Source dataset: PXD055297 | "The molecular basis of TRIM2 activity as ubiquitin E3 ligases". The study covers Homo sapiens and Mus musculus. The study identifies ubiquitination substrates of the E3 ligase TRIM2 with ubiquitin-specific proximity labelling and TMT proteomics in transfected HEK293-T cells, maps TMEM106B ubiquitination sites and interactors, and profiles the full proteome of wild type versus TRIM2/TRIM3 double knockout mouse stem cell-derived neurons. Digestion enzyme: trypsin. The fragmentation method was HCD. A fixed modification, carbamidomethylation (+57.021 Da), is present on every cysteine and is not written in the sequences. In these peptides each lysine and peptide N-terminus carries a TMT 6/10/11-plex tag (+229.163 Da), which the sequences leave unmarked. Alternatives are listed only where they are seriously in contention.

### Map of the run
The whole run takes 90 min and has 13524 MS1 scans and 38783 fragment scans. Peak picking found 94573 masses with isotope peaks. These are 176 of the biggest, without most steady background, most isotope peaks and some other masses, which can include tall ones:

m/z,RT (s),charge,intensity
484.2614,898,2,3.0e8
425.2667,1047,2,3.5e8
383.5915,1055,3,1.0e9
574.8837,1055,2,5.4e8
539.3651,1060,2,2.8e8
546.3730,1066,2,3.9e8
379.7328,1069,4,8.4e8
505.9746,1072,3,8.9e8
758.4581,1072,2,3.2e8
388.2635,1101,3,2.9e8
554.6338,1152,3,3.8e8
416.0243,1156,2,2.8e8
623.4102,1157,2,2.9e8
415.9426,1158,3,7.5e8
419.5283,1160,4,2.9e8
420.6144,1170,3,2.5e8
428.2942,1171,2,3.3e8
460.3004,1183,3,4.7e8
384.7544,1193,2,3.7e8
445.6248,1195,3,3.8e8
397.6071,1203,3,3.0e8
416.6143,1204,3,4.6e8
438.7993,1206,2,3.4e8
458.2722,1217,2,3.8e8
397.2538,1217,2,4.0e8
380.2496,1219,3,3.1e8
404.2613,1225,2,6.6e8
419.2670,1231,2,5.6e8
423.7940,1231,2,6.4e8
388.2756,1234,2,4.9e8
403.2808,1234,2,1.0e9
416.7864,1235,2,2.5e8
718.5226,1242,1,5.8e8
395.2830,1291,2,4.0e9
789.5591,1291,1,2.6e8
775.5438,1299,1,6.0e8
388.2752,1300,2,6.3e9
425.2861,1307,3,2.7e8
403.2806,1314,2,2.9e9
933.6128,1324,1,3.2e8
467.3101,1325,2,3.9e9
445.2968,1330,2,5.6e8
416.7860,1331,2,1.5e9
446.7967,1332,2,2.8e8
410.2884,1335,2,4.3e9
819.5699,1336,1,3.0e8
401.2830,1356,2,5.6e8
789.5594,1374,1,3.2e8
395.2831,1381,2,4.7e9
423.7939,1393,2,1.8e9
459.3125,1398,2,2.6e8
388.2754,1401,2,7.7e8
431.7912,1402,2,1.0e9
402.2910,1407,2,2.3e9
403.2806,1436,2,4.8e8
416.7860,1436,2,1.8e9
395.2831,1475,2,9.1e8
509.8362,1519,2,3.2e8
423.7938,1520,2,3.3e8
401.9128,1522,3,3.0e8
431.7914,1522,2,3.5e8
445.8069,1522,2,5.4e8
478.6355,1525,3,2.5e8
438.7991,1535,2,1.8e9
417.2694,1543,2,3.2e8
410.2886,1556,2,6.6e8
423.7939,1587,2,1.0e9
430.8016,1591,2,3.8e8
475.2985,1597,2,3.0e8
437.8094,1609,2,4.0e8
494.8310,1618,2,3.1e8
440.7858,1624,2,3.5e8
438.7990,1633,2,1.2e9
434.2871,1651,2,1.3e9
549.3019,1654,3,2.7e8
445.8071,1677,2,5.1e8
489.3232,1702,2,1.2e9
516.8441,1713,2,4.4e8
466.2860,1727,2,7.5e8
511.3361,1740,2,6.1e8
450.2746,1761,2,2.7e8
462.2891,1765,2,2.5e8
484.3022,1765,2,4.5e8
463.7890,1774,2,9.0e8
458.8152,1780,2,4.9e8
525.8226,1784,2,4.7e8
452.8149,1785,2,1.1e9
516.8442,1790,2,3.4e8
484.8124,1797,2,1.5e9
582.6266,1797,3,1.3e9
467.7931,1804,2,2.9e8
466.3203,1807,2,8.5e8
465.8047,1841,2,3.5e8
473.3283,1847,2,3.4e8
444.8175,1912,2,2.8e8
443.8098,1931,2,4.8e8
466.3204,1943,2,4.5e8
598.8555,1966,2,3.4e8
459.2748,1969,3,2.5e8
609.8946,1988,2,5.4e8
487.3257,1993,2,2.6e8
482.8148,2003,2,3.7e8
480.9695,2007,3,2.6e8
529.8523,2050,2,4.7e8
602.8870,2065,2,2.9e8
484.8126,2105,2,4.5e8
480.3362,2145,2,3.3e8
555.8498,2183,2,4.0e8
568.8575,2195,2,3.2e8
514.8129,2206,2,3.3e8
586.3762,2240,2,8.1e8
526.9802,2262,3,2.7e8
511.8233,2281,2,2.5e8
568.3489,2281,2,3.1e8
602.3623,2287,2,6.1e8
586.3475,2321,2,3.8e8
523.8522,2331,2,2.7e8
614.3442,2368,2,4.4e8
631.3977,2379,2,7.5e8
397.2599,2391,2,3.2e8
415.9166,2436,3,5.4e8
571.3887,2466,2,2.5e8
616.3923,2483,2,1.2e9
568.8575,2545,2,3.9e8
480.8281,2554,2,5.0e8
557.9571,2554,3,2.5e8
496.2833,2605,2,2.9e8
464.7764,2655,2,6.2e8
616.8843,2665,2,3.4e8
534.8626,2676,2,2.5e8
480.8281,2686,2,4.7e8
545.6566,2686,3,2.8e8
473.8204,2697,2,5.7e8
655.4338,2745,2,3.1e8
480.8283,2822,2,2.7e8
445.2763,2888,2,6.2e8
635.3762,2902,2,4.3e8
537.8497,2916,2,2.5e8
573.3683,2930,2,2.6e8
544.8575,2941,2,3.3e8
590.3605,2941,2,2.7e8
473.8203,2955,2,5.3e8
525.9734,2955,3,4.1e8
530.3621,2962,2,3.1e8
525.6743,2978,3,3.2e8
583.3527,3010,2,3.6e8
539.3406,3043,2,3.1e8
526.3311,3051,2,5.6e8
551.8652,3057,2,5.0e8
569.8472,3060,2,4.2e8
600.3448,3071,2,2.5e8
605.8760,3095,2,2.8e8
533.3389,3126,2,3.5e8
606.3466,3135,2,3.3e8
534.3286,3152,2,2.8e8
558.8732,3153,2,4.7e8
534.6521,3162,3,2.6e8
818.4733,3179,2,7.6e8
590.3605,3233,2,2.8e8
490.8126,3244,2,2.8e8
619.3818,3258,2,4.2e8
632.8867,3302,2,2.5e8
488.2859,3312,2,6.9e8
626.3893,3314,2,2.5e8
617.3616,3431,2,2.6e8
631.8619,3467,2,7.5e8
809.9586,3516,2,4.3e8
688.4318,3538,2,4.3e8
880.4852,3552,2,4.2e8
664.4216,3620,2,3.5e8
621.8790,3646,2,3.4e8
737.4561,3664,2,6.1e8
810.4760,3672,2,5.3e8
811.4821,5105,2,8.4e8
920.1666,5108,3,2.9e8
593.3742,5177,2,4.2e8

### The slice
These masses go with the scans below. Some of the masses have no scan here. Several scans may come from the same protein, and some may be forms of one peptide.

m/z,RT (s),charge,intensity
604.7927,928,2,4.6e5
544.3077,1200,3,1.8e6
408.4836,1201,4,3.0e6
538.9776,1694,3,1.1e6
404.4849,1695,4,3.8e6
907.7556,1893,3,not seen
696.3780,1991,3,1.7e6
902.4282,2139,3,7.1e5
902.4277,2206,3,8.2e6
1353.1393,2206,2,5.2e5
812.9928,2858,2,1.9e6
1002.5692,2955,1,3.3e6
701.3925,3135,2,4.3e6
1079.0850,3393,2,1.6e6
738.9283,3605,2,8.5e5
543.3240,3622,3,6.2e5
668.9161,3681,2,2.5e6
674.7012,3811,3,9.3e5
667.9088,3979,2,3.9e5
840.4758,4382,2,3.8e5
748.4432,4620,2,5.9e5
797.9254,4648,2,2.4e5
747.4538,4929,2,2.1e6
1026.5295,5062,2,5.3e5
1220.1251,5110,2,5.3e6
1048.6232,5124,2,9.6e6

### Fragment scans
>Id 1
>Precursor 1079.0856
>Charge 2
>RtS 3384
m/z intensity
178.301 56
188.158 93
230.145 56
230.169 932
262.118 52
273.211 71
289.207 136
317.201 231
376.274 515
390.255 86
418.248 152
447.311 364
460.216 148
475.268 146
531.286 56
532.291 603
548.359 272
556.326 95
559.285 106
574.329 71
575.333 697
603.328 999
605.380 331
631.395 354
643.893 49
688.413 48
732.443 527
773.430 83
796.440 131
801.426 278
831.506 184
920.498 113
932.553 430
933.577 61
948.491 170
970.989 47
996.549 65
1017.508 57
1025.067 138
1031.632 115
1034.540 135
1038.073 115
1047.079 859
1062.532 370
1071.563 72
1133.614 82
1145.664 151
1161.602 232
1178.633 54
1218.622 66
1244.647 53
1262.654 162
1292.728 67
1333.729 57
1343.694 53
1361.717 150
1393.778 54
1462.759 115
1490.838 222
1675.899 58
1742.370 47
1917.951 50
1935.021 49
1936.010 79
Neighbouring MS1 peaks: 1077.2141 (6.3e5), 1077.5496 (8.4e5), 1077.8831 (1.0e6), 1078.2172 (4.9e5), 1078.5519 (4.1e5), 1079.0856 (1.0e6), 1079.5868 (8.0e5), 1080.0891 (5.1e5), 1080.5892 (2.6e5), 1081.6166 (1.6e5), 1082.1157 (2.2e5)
Labelled peaks: 230.169 [whole tag], 262.118 [internal FN], 289.207 [a1], 317.201 [b1], 376.274 [y1], 390.255 [a2], 418.248 [b2], 447.311 [y2], 460.216 [internal PTFN], 475.268 [b3], 532.291 [b4], 548.359 [y3], 559.285 [internal PTFNV], 575.333 [a5], 603.328 [b5], 631.395 [y4-CH4SO], 732.443 [y5-CH4SO], 773.430 [a7], 796.440 [y5], 801.426 [b7], 831.506 [y6-CH4SO], 920.498 [a8], 932.553 [y7-CH4SO], 948.491 [b8], 996.549 [y7], 1034.540 [a9], 1047.079 [precursor-CH4SO²⁺], 1062.532 [b9], 1133.614 [a10], 1145.664 [y9-CH4SO], 1161.602 [b10], 1244.647 [b11-H2O], 1262.654 [b11], 1292.728 [y10-CH4SO], 1333.729 [a12], 1343.694 [b12-H2O], 1361.717 [b12], 1393.778 [y11-CH4SO], 1462.759 [b13], 1490.838 [y12-CH4SO]
Suggested sequence: STGGAPTFNVTVTM[+15.9949]TAK
ID confidence: very strong
Also possible: none

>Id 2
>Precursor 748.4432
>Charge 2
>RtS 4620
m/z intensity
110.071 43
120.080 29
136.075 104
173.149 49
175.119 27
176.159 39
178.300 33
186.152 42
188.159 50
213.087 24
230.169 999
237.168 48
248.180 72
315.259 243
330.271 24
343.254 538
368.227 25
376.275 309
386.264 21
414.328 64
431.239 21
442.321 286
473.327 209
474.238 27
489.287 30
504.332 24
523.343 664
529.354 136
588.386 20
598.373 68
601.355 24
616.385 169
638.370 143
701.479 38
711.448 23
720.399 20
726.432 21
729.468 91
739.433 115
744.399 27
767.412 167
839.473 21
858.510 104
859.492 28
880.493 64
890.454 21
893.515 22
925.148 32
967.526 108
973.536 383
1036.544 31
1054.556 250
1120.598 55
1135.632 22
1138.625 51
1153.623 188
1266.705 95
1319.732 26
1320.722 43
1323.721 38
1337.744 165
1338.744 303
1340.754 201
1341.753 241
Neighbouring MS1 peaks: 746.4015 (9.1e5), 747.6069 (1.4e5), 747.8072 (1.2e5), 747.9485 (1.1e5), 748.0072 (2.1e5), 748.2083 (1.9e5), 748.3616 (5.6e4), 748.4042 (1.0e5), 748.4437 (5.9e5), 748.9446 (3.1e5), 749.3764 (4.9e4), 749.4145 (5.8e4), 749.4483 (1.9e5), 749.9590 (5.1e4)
Labelled peaks: 120.080 [imm. F], 230.169 [whole tag], 315.259 [a1], 343.254 [b1], 376.275 [y1], 414.328 [a2], 442.321 [b2], 523.343 [y2], 529.354 [b3], 588.386 [a4], 598.373 [b4-H2O], 616.385 [b4], 638.370 [y3], 729.468 [b5], 739.433 [precursor-H2O²⁺], 767.412 [y4], 858.510 [b6], 880.493 [y5], 967.526 [y6], 973.536 [b7], 1036.544 [y7-H2O], 1054.556 [y7], 1120.598 [b8], 1153.623 [y8]
Suggested sequence: LVSSIEDFK
ID confidence: very strong
Also possible: none

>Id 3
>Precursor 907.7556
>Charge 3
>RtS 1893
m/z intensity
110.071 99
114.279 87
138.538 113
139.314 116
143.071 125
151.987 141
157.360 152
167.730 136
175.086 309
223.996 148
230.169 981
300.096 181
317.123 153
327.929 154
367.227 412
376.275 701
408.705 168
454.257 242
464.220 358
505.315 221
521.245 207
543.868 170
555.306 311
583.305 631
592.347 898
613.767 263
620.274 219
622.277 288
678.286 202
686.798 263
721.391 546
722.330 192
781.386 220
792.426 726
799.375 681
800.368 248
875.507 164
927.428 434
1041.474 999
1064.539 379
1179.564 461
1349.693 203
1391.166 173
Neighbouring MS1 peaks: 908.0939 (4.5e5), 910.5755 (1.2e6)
Labelled peaks: 110.071 [imm. H], 230.169 [whole tag], 317.123 [internal NW[+15.9949]], 367.227 [b1], 376.275 [y1], 454.257 [b2], 464.220 [b6²⁺], 505.315 [y2], 521.245 [b7²⁺], 555.306 [a3], 583.305 [b3], 592.347 [y3], 613.767 [b8-NH3²⁺], 622.277 [b8²⁺], 678.286 [b9-NH3²⁺], 686.798 [b9²⁺], 721.391 [y4], 792.426 [y5], 799.375 [b5], 927.428 [b6], 1041.474 [b7], 1064.539 [y8], 1179.564 [y9]
Suggested sequence: HSESEQNW[+15.9949]EAVDGSQAESEK
ID confidence: strong
Also possible: none

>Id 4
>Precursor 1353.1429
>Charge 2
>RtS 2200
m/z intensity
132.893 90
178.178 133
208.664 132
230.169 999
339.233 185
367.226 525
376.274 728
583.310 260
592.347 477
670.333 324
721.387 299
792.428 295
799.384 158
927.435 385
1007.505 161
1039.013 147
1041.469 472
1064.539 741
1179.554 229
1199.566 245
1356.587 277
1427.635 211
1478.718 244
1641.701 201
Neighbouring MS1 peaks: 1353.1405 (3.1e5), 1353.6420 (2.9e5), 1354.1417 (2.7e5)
Compared with scan 3, the neutral mass is about 15.97 Da lighter. The peaks in common include scan 3's b6, b7, y1, y3, y4, y5, y8 and y9.
Labelled peaks: 230.169 [whole tag], 339.233 [a1], 367.226 [b1], 376.274 [y1], 583.310 [b3], 592.347 [y3], 670.333 [b4], 721.387 [y4], 792.428 [y5], 799.384 [b5], 927.435 [b6], 1007.505 [y7], 1041.469 [b7], 1064.539 [y8], 1179.554 [y9], 1356.587 [b9], 1427.635 [b10], 1478.718 [y12]
Suggested sequence: HSESEQNWEAVDGSQAESEK
ID confidence: very strong
Also possible: none

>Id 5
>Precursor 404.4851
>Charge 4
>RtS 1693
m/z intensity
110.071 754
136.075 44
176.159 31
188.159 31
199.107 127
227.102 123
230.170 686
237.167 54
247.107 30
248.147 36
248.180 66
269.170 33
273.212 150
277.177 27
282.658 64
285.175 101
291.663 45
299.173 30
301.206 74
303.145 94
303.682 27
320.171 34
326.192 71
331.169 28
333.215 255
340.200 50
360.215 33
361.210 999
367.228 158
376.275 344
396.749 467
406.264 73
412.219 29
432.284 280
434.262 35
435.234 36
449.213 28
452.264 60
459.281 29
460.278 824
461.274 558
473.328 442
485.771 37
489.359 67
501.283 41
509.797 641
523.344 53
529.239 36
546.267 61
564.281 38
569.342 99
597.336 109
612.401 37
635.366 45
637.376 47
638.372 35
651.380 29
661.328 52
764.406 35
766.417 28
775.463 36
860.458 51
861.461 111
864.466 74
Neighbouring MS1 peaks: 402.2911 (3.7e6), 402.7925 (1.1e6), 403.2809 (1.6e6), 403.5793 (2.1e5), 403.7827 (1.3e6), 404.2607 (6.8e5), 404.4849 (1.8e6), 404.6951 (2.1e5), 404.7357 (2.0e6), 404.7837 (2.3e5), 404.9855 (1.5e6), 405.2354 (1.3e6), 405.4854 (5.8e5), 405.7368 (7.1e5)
Labelled peaks: 110.071 [imm. H], 136.075 [imm. Y], 199.107 [internal PE-CO], 227.102 [internal PE], 230.170 [whole tag], 237.167 [y2²⁺], 299.173 [b3²⁺], 320.171 [internal YR], 333.215 [a1], 340.200 [y6³⁺], 361.210 [b1], 376.275 [y1], 396.749 [y4²⁺], 412.219 [b5²⁺], 432.284 [a2], 449.213 [internal EYR], 452.264 [y5-H2O²⁺], 460.278 [b2], 461.274 [y5²⁺], 473.328 [y2], 501.283 [y6-NH3²⁺], 509.797 [y6²⁺], 546.267 [internal PEYR], 569.342 [a3], 597.336 [b3], 612.401 [y3-NH3], 775.463 [y4-NH3]
Suggested sequence: MVHPEYRPK
ID confidence: very strong
Also possible: none

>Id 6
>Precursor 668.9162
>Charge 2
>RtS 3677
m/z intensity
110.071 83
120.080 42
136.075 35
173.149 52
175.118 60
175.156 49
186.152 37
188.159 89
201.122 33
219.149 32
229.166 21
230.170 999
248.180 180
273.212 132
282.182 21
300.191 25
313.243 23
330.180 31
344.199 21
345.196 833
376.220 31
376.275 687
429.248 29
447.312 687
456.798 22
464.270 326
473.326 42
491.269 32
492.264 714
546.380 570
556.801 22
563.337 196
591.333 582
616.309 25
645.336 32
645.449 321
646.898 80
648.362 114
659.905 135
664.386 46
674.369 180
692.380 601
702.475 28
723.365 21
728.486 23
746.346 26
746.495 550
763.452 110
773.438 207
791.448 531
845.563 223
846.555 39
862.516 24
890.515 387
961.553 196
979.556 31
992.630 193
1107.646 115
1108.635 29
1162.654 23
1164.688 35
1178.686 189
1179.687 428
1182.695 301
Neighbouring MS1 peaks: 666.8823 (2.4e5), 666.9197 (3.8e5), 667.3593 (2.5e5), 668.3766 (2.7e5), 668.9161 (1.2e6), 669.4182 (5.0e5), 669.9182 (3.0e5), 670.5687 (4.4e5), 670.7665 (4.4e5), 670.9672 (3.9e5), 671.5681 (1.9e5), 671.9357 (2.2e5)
Labelled peaks: 120.080 [imm. F], 201.122 [internal VT], 230.170 [whole tag], 282.182 [internal VTV-H2O], 300.191 [internal VTV], 345.196 [b1], 376.275 [y1], 447.312 [y2], 464.270 [a2], 492.264 [b2], 546.380 [y3], 563.337 [a3], 591.333 [b3], 645.449 [y4], 659.905 [precursor-H2O²⁺], 664.386 [a4], 674.369 [b4-H2O], 692.380 [b4], 728.486 [y5-H2O], 746.495 [y5], 763.452 [a5], 773.438 [b5-H2O], 791.448 [b5], 845.563 [y6], 862.516 [a6], 890.515 [b6], 961.553 [b7], 992.630 [y7]
Suggested sequence: DFVTVVAK
ID confidence: very strong
Also possible: none

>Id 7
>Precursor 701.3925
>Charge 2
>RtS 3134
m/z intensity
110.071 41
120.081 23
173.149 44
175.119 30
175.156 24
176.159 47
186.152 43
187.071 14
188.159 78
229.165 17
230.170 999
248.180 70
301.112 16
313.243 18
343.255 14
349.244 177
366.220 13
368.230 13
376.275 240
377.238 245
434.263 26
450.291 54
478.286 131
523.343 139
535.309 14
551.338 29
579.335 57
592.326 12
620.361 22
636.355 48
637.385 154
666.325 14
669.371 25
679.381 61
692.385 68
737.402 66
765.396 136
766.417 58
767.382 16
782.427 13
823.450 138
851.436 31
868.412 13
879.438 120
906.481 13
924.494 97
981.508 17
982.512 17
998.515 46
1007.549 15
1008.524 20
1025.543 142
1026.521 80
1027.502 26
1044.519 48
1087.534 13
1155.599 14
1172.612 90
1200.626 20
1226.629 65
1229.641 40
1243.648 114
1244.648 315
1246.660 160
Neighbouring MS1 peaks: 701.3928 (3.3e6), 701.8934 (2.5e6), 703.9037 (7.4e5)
Labelled peaks: 120.081 [imm. F], 187.071 [internal GE], 230.170 [whole tag], 301.112 [internal GEN], 349.244 [a1], 376.275 [y1], 377.238 [b1], 450.291 [a2], 478.286 [b2], 523.343 [y2], 551.338 [a3], 579.335 [b3], 620.361 [y3-NH3], 636.355 [b4], 637.385 [y3], 692.385 [precursor-H2O²⁺], 737.402 [a5], 765.396 [b5], 823.450 [y5], 879.438 [b6], 906.481 [y6-H2O], 924.494 [y6], 1008.524 [y7-NH3], 1025.543 [y7]
Suggested sequence: FTTGENFK
ID confidence: very strong
Also possible: none

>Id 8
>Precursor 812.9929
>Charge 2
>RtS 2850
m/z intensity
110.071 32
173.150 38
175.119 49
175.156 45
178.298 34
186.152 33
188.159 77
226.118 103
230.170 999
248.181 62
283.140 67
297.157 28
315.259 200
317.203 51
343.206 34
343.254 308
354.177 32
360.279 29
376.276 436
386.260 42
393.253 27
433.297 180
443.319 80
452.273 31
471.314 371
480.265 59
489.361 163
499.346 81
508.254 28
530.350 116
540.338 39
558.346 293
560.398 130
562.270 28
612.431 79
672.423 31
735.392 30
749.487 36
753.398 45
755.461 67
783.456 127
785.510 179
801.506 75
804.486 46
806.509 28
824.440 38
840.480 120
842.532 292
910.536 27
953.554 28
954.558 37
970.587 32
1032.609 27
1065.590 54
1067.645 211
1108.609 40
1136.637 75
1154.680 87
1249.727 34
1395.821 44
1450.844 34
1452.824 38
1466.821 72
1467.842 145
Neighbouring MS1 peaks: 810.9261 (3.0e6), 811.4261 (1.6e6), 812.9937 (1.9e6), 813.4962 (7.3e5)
Labelled peaks: 226.118 [internal PQ], 230.170 [whole tag], 283.140 [internal PQG], 297.157 [internal PQA], 315.259 [a1], 343.254 [b1], 354.177 [internal GPQA], 376.276 [y1], 393.253 [y5²⁺], 443.319 [a2], 471.314 [b2], 489.361 [y2], 508.254 [internal PQGPQ], 530.350 [a3], 540.338 [b3-H2O], 558.346 [b3], 560.398 [y3], 755.461 [a5], 783.456 [b5], 785.510 [y5], 804.486 [precursor-NH3²⁺], 840.480 [b6], 842.532 [y6], 953.554 [y7-NH3], 970.587 [y7], 1065.590 [b8], 1067.645 [y8], 1136.637 [b9], 1154.680 [y9], 1249.727 [b10]
Suggested sequence: LQSPQGPQALK
ID confidence: very strong
Also possible: none

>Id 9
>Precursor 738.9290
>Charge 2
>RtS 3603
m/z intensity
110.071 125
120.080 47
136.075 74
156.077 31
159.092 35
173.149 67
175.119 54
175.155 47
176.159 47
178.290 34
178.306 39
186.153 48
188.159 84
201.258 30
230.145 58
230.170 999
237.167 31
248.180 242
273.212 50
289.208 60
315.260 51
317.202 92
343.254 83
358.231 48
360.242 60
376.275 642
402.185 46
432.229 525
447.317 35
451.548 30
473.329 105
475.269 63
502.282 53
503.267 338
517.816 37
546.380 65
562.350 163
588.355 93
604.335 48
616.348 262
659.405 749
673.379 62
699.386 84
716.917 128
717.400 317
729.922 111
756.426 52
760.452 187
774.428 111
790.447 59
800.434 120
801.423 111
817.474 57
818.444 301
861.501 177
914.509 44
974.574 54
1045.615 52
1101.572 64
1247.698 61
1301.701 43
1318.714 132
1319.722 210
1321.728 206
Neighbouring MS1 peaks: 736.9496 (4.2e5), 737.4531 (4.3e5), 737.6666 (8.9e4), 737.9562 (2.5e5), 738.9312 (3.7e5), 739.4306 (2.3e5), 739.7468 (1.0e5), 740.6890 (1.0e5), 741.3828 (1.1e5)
Labelled peaks: 159.092 [imm. W], 230.170 [whole tag], 289.208 [a1], 317.202 [b1], 376.275 [y1], 432.229 [b2], 475.269 [a3], 503.267 [b3], 562.350 [y2], 588.355 [a4], 616.348 [b4], 659.405 [y3], 699.386 [b5-H2O], 717.400 [b5], 729.922 [precursor-H2O²⁺], 760.452 [y4], 790.447 [a6], 800.434 [b6-H2O], 818.444 [b6], 861.501 [y5], 974.574 [y6], 1045.615 [y7], 1101.572 [b8]
Suggested sequence: SDALTTPWK
ID confidence: very strong
Also possible: none

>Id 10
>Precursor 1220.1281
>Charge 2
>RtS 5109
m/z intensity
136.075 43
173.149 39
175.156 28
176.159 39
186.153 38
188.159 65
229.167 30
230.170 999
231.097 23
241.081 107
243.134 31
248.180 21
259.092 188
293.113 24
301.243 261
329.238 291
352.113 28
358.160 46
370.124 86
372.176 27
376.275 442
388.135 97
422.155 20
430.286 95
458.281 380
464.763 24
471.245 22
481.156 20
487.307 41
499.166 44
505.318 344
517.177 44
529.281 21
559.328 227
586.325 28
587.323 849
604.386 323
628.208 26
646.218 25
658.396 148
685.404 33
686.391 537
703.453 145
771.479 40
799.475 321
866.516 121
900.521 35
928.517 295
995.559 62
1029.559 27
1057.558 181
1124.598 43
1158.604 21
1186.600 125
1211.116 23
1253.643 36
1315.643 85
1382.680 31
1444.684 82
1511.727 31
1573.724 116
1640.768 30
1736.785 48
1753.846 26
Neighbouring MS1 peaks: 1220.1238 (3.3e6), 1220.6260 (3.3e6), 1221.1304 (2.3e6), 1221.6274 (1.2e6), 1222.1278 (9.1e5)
Labelled peaks: 136.075 [imm. Y], 230.170 [whole tag], 231.097 [internal EE-CO], 241.081 [internal EE-H2O], 243.134 [internal LE], 259.092 [internal EE], 293.113 [internal EY], 301.243 [a1], 329.238 [b1], 358.160 [internal EEV], 370.124 [internal EEE-H2O], 372.176 [internal LEE], 376.275 [y1], 388.135 [internal EEE], 422.155 [internal EEY], 430.286 [a2], 458.281 [b2], 471.245 [internal EEVL], 487.307 [y2-H2O], 505.318 [y2], 517.177 [internal EEEE], 559.328 [a3], 587.323 [b3], 604.386 [y3], 658.396 [a4], 686.391 [b4], 703.453 [y4], 771.479 [a5], 799.475 [b5], 866.516 [y5], 900.521 [a6], 928.517 [b6], 995.559 [y6], 1029.559 [a7], 1057.558 [b7], 1124.598 [y7], 1158.604 [a8], 1186.600 [b8], 1211.116 [precursor-H2O²⁺], 1253.643 [y8], 1315.643 [b9], 1382.680 [y9], 1444.684 [b10], 1511.727 [y10], 1573.724 [b11], 1640.768 [y11], 1736.785 [b12], 1753.846 [y12]
Suggested sequence: VEEVLEEEEEEYVVEK
ID confidence: very strong
Also possible: none

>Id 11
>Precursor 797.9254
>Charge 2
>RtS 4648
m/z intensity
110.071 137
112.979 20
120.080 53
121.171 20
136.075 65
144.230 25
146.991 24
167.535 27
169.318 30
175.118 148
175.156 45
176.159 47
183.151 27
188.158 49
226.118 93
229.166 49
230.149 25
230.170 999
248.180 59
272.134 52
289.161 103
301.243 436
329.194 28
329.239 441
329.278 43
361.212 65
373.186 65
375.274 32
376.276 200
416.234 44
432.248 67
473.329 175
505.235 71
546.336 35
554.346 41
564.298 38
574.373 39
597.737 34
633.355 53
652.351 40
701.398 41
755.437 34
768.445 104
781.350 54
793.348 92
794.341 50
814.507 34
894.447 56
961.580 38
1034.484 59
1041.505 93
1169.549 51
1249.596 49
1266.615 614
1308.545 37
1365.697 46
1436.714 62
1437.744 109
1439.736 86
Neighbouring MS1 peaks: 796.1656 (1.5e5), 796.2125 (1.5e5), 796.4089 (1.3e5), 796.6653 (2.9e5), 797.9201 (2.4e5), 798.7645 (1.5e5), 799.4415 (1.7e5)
Labelled peaks: 120.080 [imm. F], 175.118 [y1], 226.118 [internal PQ], 230.170 [whole tag], 272.134 [y2-NH3], 289.161 [y2], 301.243 [a1], 329.239 [b1], 373.186 [internal PQF], 505.235 [y4], 554.346 [b3], 781.350 [y6], 814.507 [b5], 894.447 [y7], 961.580 [b6], 1041.505 [y8], 1169.549 [y9], 1249.596 [y10-NH3], 1266.615 [y10]
Suggested sequence: VPQFLFESENR
ID confidence: very strong
Also possible: none

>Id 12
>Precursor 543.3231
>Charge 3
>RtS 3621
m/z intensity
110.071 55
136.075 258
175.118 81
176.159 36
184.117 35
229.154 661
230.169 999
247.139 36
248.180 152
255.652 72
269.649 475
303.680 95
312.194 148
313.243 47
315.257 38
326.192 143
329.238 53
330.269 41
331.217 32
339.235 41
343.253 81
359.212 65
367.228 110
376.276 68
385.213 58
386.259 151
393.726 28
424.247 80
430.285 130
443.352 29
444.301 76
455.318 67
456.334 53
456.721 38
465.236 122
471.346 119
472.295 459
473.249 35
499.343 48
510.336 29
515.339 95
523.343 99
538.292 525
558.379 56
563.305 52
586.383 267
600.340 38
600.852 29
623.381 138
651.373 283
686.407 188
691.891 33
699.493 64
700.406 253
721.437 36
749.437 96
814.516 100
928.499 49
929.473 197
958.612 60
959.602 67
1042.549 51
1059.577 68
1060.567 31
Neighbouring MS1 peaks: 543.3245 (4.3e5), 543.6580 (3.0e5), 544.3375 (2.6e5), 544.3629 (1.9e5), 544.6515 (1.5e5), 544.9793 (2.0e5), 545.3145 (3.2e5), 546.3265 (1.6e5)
Labelled peaks: 110.071 [imm. H], 136.075 [imm. Y], 184.117 [b1²⁺], 229.154 [y2], 230.169 [whole tag], 269.649 [b3²⁺], 326.192 [b4²⁺], 339.235 [a1], 367.228 [b1], 424.247 [b2], 443.352 [internal LK-CO], 455.318 [internal KP], 456.721 [b6-NH3²⁺], 465.236 [b6²⁺], 471.346 [internal LK], 538.292 [b3], 623.381 [a4], 651.373 [b4], 691.891 [b8-NH3²⁺], 699.493 [y4], 700.406 [b8²⁺], 749.437 [internal YDLK], 814.516 [y5], 929.473 [b6], 1042.549 [b7]
Suggested sequence: HGNLYDLKPL
ID confidence: very strong
Also possible: none

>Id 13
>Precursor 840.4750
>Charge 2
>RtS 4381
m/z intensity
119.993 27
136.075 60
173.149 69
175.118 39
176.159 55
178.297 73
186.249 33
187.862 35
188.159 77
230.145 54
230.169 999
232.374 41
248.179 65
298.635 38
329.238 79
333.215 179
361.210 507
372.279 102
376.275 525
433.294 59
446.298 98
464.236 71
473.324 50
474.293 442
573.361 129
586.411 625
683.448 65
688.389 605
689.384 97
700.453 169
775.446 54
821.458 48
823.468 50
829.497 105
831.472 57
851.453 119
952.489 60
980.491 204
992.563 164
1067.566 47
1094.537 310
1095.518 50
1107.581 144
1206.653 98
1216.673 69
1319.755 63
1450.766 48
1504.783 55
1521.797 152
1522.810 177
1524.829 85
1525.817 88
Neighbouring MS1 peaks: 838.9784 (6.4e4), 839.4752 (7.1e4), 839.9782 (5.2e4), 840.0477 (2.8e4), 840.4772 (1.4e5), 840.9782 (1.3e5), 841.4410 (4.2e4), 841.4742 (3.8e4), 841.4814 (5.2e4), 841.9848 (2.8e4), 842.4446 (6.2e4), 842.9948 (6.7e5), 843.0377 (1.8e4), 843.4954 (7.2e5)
Labelled peaks: 136.075 [imm. Y], 230.169 [whole tag], 333.215 [a1], 361.210 [b1], 376.275 [y1], 446.298 [a2], 474.293 [b2], 573.361 [b3], 586.411 [y3], 688.389 [b4], 700.453 [y4], 829.497 [y5], 831.472 [precursor-H2O²⁺], 851.453 [b5], 980.491 [b6], 992.563 [y6], 1094.537 [b7], 1107.581 [y7], 1206.653 [y8]
Suggested sequence: MIVDYENPLK
ID confidence: very strong
Also possible: none

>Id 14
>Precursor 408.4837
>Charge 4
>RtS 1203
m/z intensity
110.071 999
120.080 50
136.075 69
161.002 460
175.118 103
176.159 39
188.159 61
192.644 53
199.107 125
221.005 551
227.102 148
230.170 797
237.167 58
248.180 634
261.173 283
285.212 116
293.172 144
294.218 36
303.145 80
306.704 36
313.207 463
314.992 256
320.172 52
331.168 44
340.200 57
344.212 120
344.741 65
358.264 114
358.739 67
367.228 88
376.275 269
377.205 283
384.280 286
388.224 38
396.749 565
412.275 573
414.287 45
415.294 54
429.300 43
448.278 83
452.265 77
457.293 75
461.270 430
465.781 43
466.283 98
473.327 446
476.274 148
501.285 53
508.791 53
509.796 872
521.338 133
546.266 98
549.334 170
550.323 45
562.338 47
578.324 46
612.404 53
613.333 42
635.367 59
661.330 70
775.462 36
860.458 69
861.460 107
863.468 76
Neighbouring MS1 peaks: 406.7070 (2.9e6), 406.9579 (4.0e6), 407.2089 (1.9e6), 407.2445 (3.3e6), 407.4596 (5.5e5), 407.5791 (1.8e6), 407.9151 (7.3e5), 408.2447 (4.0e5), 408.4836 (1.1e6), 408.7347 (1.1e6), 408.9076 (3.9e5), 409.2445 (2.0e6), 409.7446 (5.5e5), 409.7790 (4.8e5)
Against scan 5, this peptide measures about 15.99 Da heavier. The peaks in common include scan 5's y1, y2, y2²⁺, y4²⁺, y5²⁺, y6²⁺ and y6³⁺. Moved by the same mass: scan 5's b1 to 377.205, b2 to 476.274, b3 to 613.333.
Labelled peaks: 110.071 [imm. H], 136.075 [imm. Y], 230.170 [whole tag], 237.167 [y2²⁺], 306.704 [y3-NH3²⁺], 340.200 [y6³⁺], 358.264 [y1-H2O], 376.275 [y1], 377.205 [b1], 396.749 [y4²⁺], 412.275 [b2-CH4SO], 448.278 [a2], 452.265 [y5-H2O²⁺], 461.270 [y5²⁺], 473.327 [y2], 476.274 [b2], 501.285 [y6-NH3²⁺], 509.796 [y6²⁺], 546.266 [internal PEYR], 549.334 [b3-CH4SO], 578.324 [y7²⁺], 612.404 [y3-NH3], 613.333 [b3], 775.462 [y4-NH3]
Suggested sequence: M[+15.9949]VHPEYRPK
ID confidence: very strong
Also possible: none

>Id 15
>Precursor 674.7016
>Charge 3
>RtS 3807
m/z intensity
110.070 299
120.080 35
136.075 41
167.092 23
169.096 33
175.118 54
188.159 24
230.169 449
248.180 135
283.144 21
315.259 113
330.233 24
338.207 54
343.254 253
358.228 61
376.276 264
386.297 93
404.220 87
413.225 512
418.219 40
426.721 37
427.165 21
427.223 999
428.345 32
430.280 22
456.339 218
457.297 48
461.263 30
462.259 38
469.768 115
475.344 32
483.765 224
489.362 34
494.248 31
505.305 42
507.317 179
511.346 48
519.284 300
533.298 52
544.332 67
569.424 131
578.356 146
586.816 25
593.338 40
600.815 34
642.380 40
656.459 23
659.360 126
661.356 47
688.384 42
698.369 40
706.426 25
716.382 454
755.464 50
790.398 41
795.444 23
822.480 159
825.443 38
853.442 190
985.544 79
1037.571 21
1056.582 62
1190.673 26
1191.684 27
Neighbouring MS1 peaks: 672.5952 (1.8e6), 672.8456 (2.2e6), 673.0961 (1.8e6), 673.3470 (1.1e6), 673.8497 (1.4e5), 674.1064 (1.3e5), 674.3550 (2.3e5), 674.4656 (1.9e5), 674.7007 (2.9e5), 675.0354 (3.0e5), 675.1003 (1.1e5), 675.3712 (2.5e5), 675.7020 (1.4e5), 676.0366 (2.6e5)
Labelled peaks: 110.070 [imm. H], 120.080 [imm. F], 136.075 [imm. Y], 169.096 [internal PA], 230.169 [whole tag], 330.233 [a1], 338.207 [y4²⁺], 358.228 [b1], 376.276 [y1], 418.219 [b6-H2O²⁺], 427.223 [b6²⁺], 457.297 [b2], 483.765 [b7²⁺], 507.317 [y2], 519.284 [b8²⁺], 544.332 [b3], 578.356 [y3], 600.815 [b9²⁺], 659.360 [b4], 688.384 [a5], 698.369 [b5-H2O], 716.382 [b5], 822.480 [y5], 825.443 [a6], 853.442 [b6], 985.544 [y6], 1037.571 [b8], 1056.582 [y7]
Suggested sequence: QVSN[+0.9840]GHIAYFPAMK
ID confidence: very strong
Also possible: none

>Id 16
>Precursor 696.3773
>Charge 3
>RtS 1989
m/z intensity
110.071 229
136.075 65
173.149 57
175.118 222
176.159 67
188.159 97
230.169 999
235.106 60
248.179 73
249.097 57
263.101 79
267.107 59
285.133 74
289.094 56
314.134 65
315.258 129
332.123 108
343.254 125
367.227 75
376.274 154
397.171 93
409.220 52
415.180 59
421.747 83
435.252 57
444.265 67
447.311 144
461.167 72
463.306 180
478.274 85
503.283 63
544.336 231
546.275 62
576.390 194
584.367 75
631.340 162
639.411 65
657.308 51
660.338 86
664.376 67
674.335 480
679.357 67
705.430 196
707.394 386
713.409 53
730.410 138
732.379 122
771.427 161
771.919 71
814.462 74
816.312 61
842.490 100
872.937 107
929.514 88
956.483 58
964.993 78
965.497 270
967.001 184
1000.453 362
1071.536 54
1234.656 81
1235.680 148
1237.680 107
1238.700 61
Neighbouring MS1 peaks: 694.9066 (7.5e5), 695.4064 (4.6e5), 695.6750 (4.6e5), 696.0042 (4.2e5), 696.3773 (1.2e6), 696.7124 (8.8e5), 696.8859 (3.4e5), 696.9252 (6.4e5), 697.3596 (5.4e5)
Labelled peaks: 110.071 [imm. H], 175.118 [y1], 230.169 [whole tag], 315.258 [a1], 343.254 [b1], 409.220 [y3], 503.283 [b2], 544.336 [b5²⁺], 546.275 [y4], 631.340 [b3], 657.308 [y5-NH3], 674.335 [y5], 679.357 [y9²⁺], 707.394 [b8²⁺], 730.410 [b4], 771.427 [b9²⁺], 872.937 [y12²⁺], 1000.453 [y8]
Suggested sequence: ICQVKPNDQHFSR
ID confidence: very strong
Also possible: none

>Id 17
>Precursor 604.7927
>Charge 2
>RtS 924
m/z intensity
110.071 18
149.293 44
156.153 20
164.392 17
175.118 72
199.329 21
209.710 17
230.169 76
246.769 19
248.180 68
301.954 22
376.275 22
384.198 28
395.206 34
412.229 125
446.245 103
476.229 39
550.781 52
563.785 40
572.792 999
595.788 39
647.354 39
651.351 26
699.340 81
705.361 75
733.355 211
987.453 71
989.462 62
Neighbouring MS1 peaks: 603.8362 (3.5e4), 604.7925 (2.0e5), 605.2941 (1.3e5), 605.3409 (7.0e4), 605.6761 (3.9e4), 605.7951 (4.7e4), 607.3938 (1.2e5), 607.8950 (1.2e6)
Labelled peaks: no assignments
Suggested sequence: no peptide assigned

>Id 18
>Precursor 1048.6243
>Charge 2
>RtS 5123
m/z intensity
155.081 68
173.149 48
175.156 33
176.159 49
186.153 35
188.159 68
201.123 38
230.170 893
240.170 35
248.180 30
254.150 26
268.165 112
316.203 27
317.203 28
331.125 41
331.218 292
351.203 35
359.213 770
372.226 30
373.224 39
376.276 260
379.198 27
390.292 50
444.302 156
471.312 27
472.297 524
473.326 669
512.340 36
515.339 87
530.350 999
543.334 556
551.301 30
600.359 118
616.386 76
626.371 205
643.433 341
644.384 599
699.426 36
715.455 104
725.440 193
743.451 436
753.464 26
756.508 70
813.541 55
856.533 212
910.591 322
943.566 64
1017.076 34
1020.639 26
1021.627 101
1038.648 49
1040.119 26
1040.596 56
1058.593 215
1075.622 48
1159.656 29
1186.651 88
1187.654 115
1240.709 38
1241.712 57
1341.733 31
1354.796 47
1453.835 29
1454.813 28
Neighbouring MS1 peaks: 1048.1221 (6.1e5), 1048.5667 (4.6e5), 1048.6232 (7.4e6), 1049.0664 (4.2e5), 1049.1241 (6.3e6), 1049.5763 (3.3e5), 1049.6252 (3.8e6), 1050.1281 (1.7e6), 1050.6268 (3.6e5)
Labelled peaks: 155.081 [internal PG], 201.123 [internal TV], 230.170 [whole tag], 268.165 [internal PGL], 331.125 [internal SDQ], 331.218 [a1], 359.213 [b1], 376.276 [y1], 444.302 [a2], 472.297 [b2], 473.326 [y2], 512.340 [y3-H2O], 515.339 [a3], 530.350 [y3], 543.334 [b3], 616.386 [a4], 626.371 [b4-H2O], 643.433 [y4], 644.384 [b4], 715.455 [a5], 725.440 [b5-H2O], 743.451 [b5], 813.541 [y6], 856.533 [b6], 910.591 [y7], 943.566 [b7], 1021.627 [y8-NH3], 1038.648 [y8], 1058.593 [b8], 1186.651 [b9], 1187.654 [b9 13C], 1240.709 [y10], 1241.712 [y10 13C]
Suggested sequence: ELATVLSDQPGLLGPK
ID confidence: very strong
Also possible: none

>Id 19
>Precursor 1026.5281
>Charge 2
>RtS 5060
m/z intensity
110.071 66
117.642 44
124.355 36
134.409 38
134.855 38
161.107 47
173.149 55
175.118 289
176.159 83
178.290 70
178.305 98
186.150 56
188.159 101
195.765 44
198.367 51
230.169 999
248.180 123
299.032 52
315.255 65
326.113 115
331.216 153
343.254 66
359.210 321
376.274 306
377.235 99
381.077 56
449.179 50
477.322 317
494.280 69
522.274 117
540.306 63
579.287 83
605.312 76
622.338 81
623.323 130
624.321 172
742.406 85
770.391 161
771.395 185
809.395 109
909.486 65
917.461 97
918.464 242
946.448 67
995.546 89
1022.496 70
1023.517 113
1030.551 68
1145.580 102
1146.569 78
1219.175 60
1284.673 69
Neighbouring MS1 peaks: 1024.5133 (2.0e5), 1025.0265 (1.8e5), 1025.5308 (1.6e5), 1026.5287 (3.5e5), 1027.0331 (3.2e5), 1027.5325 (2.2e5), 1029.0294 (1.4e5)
Labelled peaks: 230.169 [whole tag], 331.216 [a1], 359.210 [b1], 376.274 [y1], 477.322 [y2], 494.280 [a2], 522.274 [b2], 605.312 [b3-H2O], 623.323 [b3], 770.391 [b4], 809.395 [y5], 917.461 [b5], 1022.496 [y7], 1030.551 [b6]
Suggested sequence: EYTFFINVCGDTK
ID confidence: very strong
Also possible: none

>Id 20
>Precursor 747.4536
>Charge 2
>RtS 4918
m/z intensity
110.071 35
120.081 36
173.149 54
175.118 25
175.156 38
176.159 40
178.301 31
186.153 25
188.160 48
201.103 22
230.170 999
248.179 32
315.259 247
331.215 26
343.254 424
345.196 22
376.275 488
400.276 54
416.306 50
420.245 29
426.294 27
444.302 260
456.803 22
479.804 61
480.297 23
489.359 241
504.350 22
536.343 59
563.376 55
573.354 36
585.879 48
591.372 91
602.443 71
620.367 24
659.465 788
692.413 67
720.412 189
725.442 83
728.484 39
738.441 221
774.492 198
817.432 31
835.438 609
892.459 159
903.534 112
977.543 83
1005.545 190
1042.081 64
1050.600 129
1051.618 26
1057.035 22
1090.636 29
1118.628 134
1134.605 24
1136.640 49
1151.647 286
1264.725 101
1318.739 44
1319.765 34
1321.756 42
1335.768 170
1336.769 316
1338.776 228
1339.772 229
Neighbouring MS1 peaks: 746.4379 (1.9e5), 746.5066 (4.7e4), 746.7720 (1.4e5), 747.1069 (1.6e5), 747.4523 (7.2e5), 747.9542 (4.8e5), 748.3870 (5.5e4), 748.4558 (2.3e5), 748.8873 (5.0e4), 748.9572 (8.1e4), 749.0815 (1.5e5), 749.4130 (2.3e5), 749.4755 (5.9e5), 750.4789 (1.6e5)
Labelled peaks: 120.081 [imm. F], 230.170 [whole tag], 315.259 [a1], 343.254 [b1], 376.275 [y1], 416.306 [a2], 426.294 [b2-H2O], 444.302 [b2], 489.359 [y2], 563.376 [a3], 573.354 [b3-H2O], 591.372 [b3], 602.443 [y3], 659.465 [y4], 692.413 [a4], 720.412 [b4], 738.441 [precursor-H2O²⁺], 774.492 [y5], 817.432 [b5-H2O], 835.438 [b5], 892.459 [b6], 903.534 [y6], 977.543 [a7], 1005.545 [b7], 1050.600 [y7], 1090.636 [a8], 1118.628 [b8], 1151.647 [y8]
Suggested sequence: LTFEN[+0.9840]GLLK
ID confidence: very strong
Also possible: none

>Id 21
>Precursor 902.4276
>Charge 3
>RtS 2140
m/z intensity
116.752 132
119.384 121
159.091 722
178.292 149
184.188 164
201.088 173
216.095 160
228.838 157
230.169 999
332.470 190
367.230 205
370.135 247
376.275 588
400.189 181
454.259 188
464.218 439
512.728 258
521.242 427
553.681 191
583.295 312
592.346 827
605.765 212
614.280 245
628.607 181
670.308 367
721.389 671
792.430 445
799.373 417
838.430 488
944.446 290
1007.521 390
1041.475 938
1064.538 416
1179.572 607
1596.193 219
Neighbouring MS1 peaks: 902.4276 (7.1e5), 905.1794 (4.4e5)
The same neutral mass as scan 4, at another charge. The peaks in common include that scan's b7, y1, y3, y4, y5, y7, y8 and y9.
Labelled peaks: 159.091 [imm. W], 201.088 [internal EA], 216.095 [internal SQ], 230.169 [whole tag], 367.230 [b1], 376.275 [y1], 400.189 [b5²⁺], 454.259 [b2], 464.218 [b6²⁺], 512.728 [b7-NH3²⁺], 521.242 [b7²⁺], 583.295 [b3], 592.346 [y3], 605.765 [b8-NH3²⁺], 614.280 [b8²⁺], 721.389 [y4], 792.430 [y5], 799.373 [b5], 1007.521 [y7], 1041.475 [b7], 1064.538 [y8], 1179.572 [y9]
Suggested sequence: HSESEQNWEAVDGSQAESEK
ID confidence: very strong
Also possible: none

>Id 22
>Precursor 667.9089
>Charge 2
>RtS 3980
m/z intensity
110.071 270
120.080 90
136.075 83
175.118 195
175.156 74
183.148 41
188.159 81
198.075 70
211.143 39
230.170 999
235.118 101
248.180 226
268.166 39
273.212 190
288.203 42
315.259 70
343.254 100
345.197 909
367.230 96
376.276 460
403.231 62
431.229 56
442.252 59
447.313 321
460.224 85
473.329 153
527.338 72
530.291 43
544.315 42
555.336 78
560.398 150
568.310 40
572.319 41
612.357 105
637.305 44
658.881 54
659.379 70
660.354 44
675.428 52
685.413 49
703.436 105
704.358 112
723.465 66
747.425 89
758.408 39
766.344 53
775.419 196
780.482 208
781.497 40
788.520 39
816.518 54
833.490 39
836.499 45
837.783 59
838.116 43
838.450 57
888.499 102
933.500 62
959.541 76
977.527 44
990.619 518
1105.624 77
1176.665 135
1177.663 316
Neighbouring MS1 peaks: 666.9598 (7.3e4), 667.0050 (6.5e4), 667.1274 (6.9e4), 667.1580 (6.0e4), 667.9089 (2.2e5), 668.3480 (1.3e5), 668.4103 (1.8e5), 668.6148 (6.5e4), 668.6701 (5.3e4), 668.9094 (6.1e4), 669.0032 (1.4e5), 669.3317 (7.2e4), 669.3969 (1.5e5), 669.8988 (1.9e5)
Labelled peaks: 136.075 [imm. Y], 183.148 [internal PL-CO], 211.143 [internal PL], 230.170 [whole tag], 268.166 [internal PLG], 345.197 [b1], 376.276 [y1], 431.229 [internal PLGY], 442.252 [b2], 447.313 [y2], 527.338 [a3], 544.315 [internal PLGYI], 555.336 [b3], 560.398 [y3], 612.357 [b4], 723.465 [y4], 747.425 [a5], 775.419 [b5], 780.482 [y5], 888.499 [b6], 959.541 [b7], 990.619 [y7]
Suggested sequence: DPLGYIAK
ID confidence: very strong
Also possible: none

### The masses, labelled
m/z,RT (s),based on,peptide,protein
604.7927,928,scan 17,unlabelled,-
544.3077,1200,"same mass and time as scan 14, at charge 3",M[+15.9949]VHPEYRPK,Csnk2b
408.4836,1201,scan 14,M[+15.9949]VHPEYRPK,Csnk2b
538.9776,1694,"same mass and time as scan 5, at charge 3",MVHPEYRPK,Csnk2b
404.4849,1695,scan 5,MVHPEYRPK,Csnk2b
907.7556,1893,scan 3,HSESEQNW[+15.9949]EAVDGSQAESEK,Igf2r
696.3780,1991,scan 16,ICQVKPNDQHFSR,Igf2r
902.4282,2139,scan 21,HSESEQNWEAVDGSQAESEK,Igf2r
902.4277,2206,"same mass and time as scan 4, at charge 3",HSESEQNWEAVDGSQAESEK,Igf2r
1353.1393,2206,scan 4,HSESEQNWEAVDGSQAESEK,Igf2r
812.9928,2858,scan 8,LQSPQGPQALK,Qsox2
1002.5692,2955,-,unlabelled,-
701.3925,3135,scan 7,FTTGENFK,Qsox2
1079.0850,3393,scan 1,STGGAPTFNVTVTM[+15.9949]TAK,Pfn1
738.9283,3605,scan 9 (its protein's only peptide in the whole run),SDALTTPWK,Jak1 (rests on one peptide)
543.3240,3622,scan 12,HGNLYDLKPL,Igf2r
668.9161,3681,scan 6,DFVTVVAK,Qsox2
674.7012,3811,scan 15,QVSN[+0.9840]GHIAYFPAMK,Nckap1
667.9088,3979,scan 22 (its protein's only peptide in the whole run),DPLGYIAK,Kdm5c (or a close relative) (rests on one peptide)
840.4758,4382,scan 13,MIVDYENPLK,Nckap1
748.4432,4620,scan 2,LVSSIEDFK,Nckap1
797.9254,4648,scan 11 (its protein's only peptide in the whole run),VPQFLFESENR,Fancd2 (rests on one peptide)
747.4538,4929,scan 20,LTFEN[+0.9840]GLLK,Igf2r
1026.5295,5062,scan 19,EYTFFINVCGDTK,Igf2r
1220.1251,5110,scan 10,VEEVLEEEEEEYVVEK,Cbx1
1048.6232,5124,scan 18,ELATVLSDQPGLLGPK,Nckap1

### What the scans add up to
- Scans 2, 13, 15 and 18: 4 peptides of Nck-associated protein 1 (Nckap1, P28660). These scans cover residues 181-190, 352-367, 799-812 and 935-943 of its 1128 residues.
- Scans 3, 4, 12, 16, 19, 20 and 21: 5 peptides of Cation-independent mannose-6-phosphate receptor (Igf2r, Q07113). These scans cover residues 353-365, 487-506, 1227-1236, 1295-1303 and 2186-2198 of its 2483 residues.
- Scans 6, 7 and 8: 3 peptides of Sulfhydryl oxidase 2 (Qsox2, Q3TMX7). These scans cover residues 146-153, 349-356 and 627-637 of its 692 residues.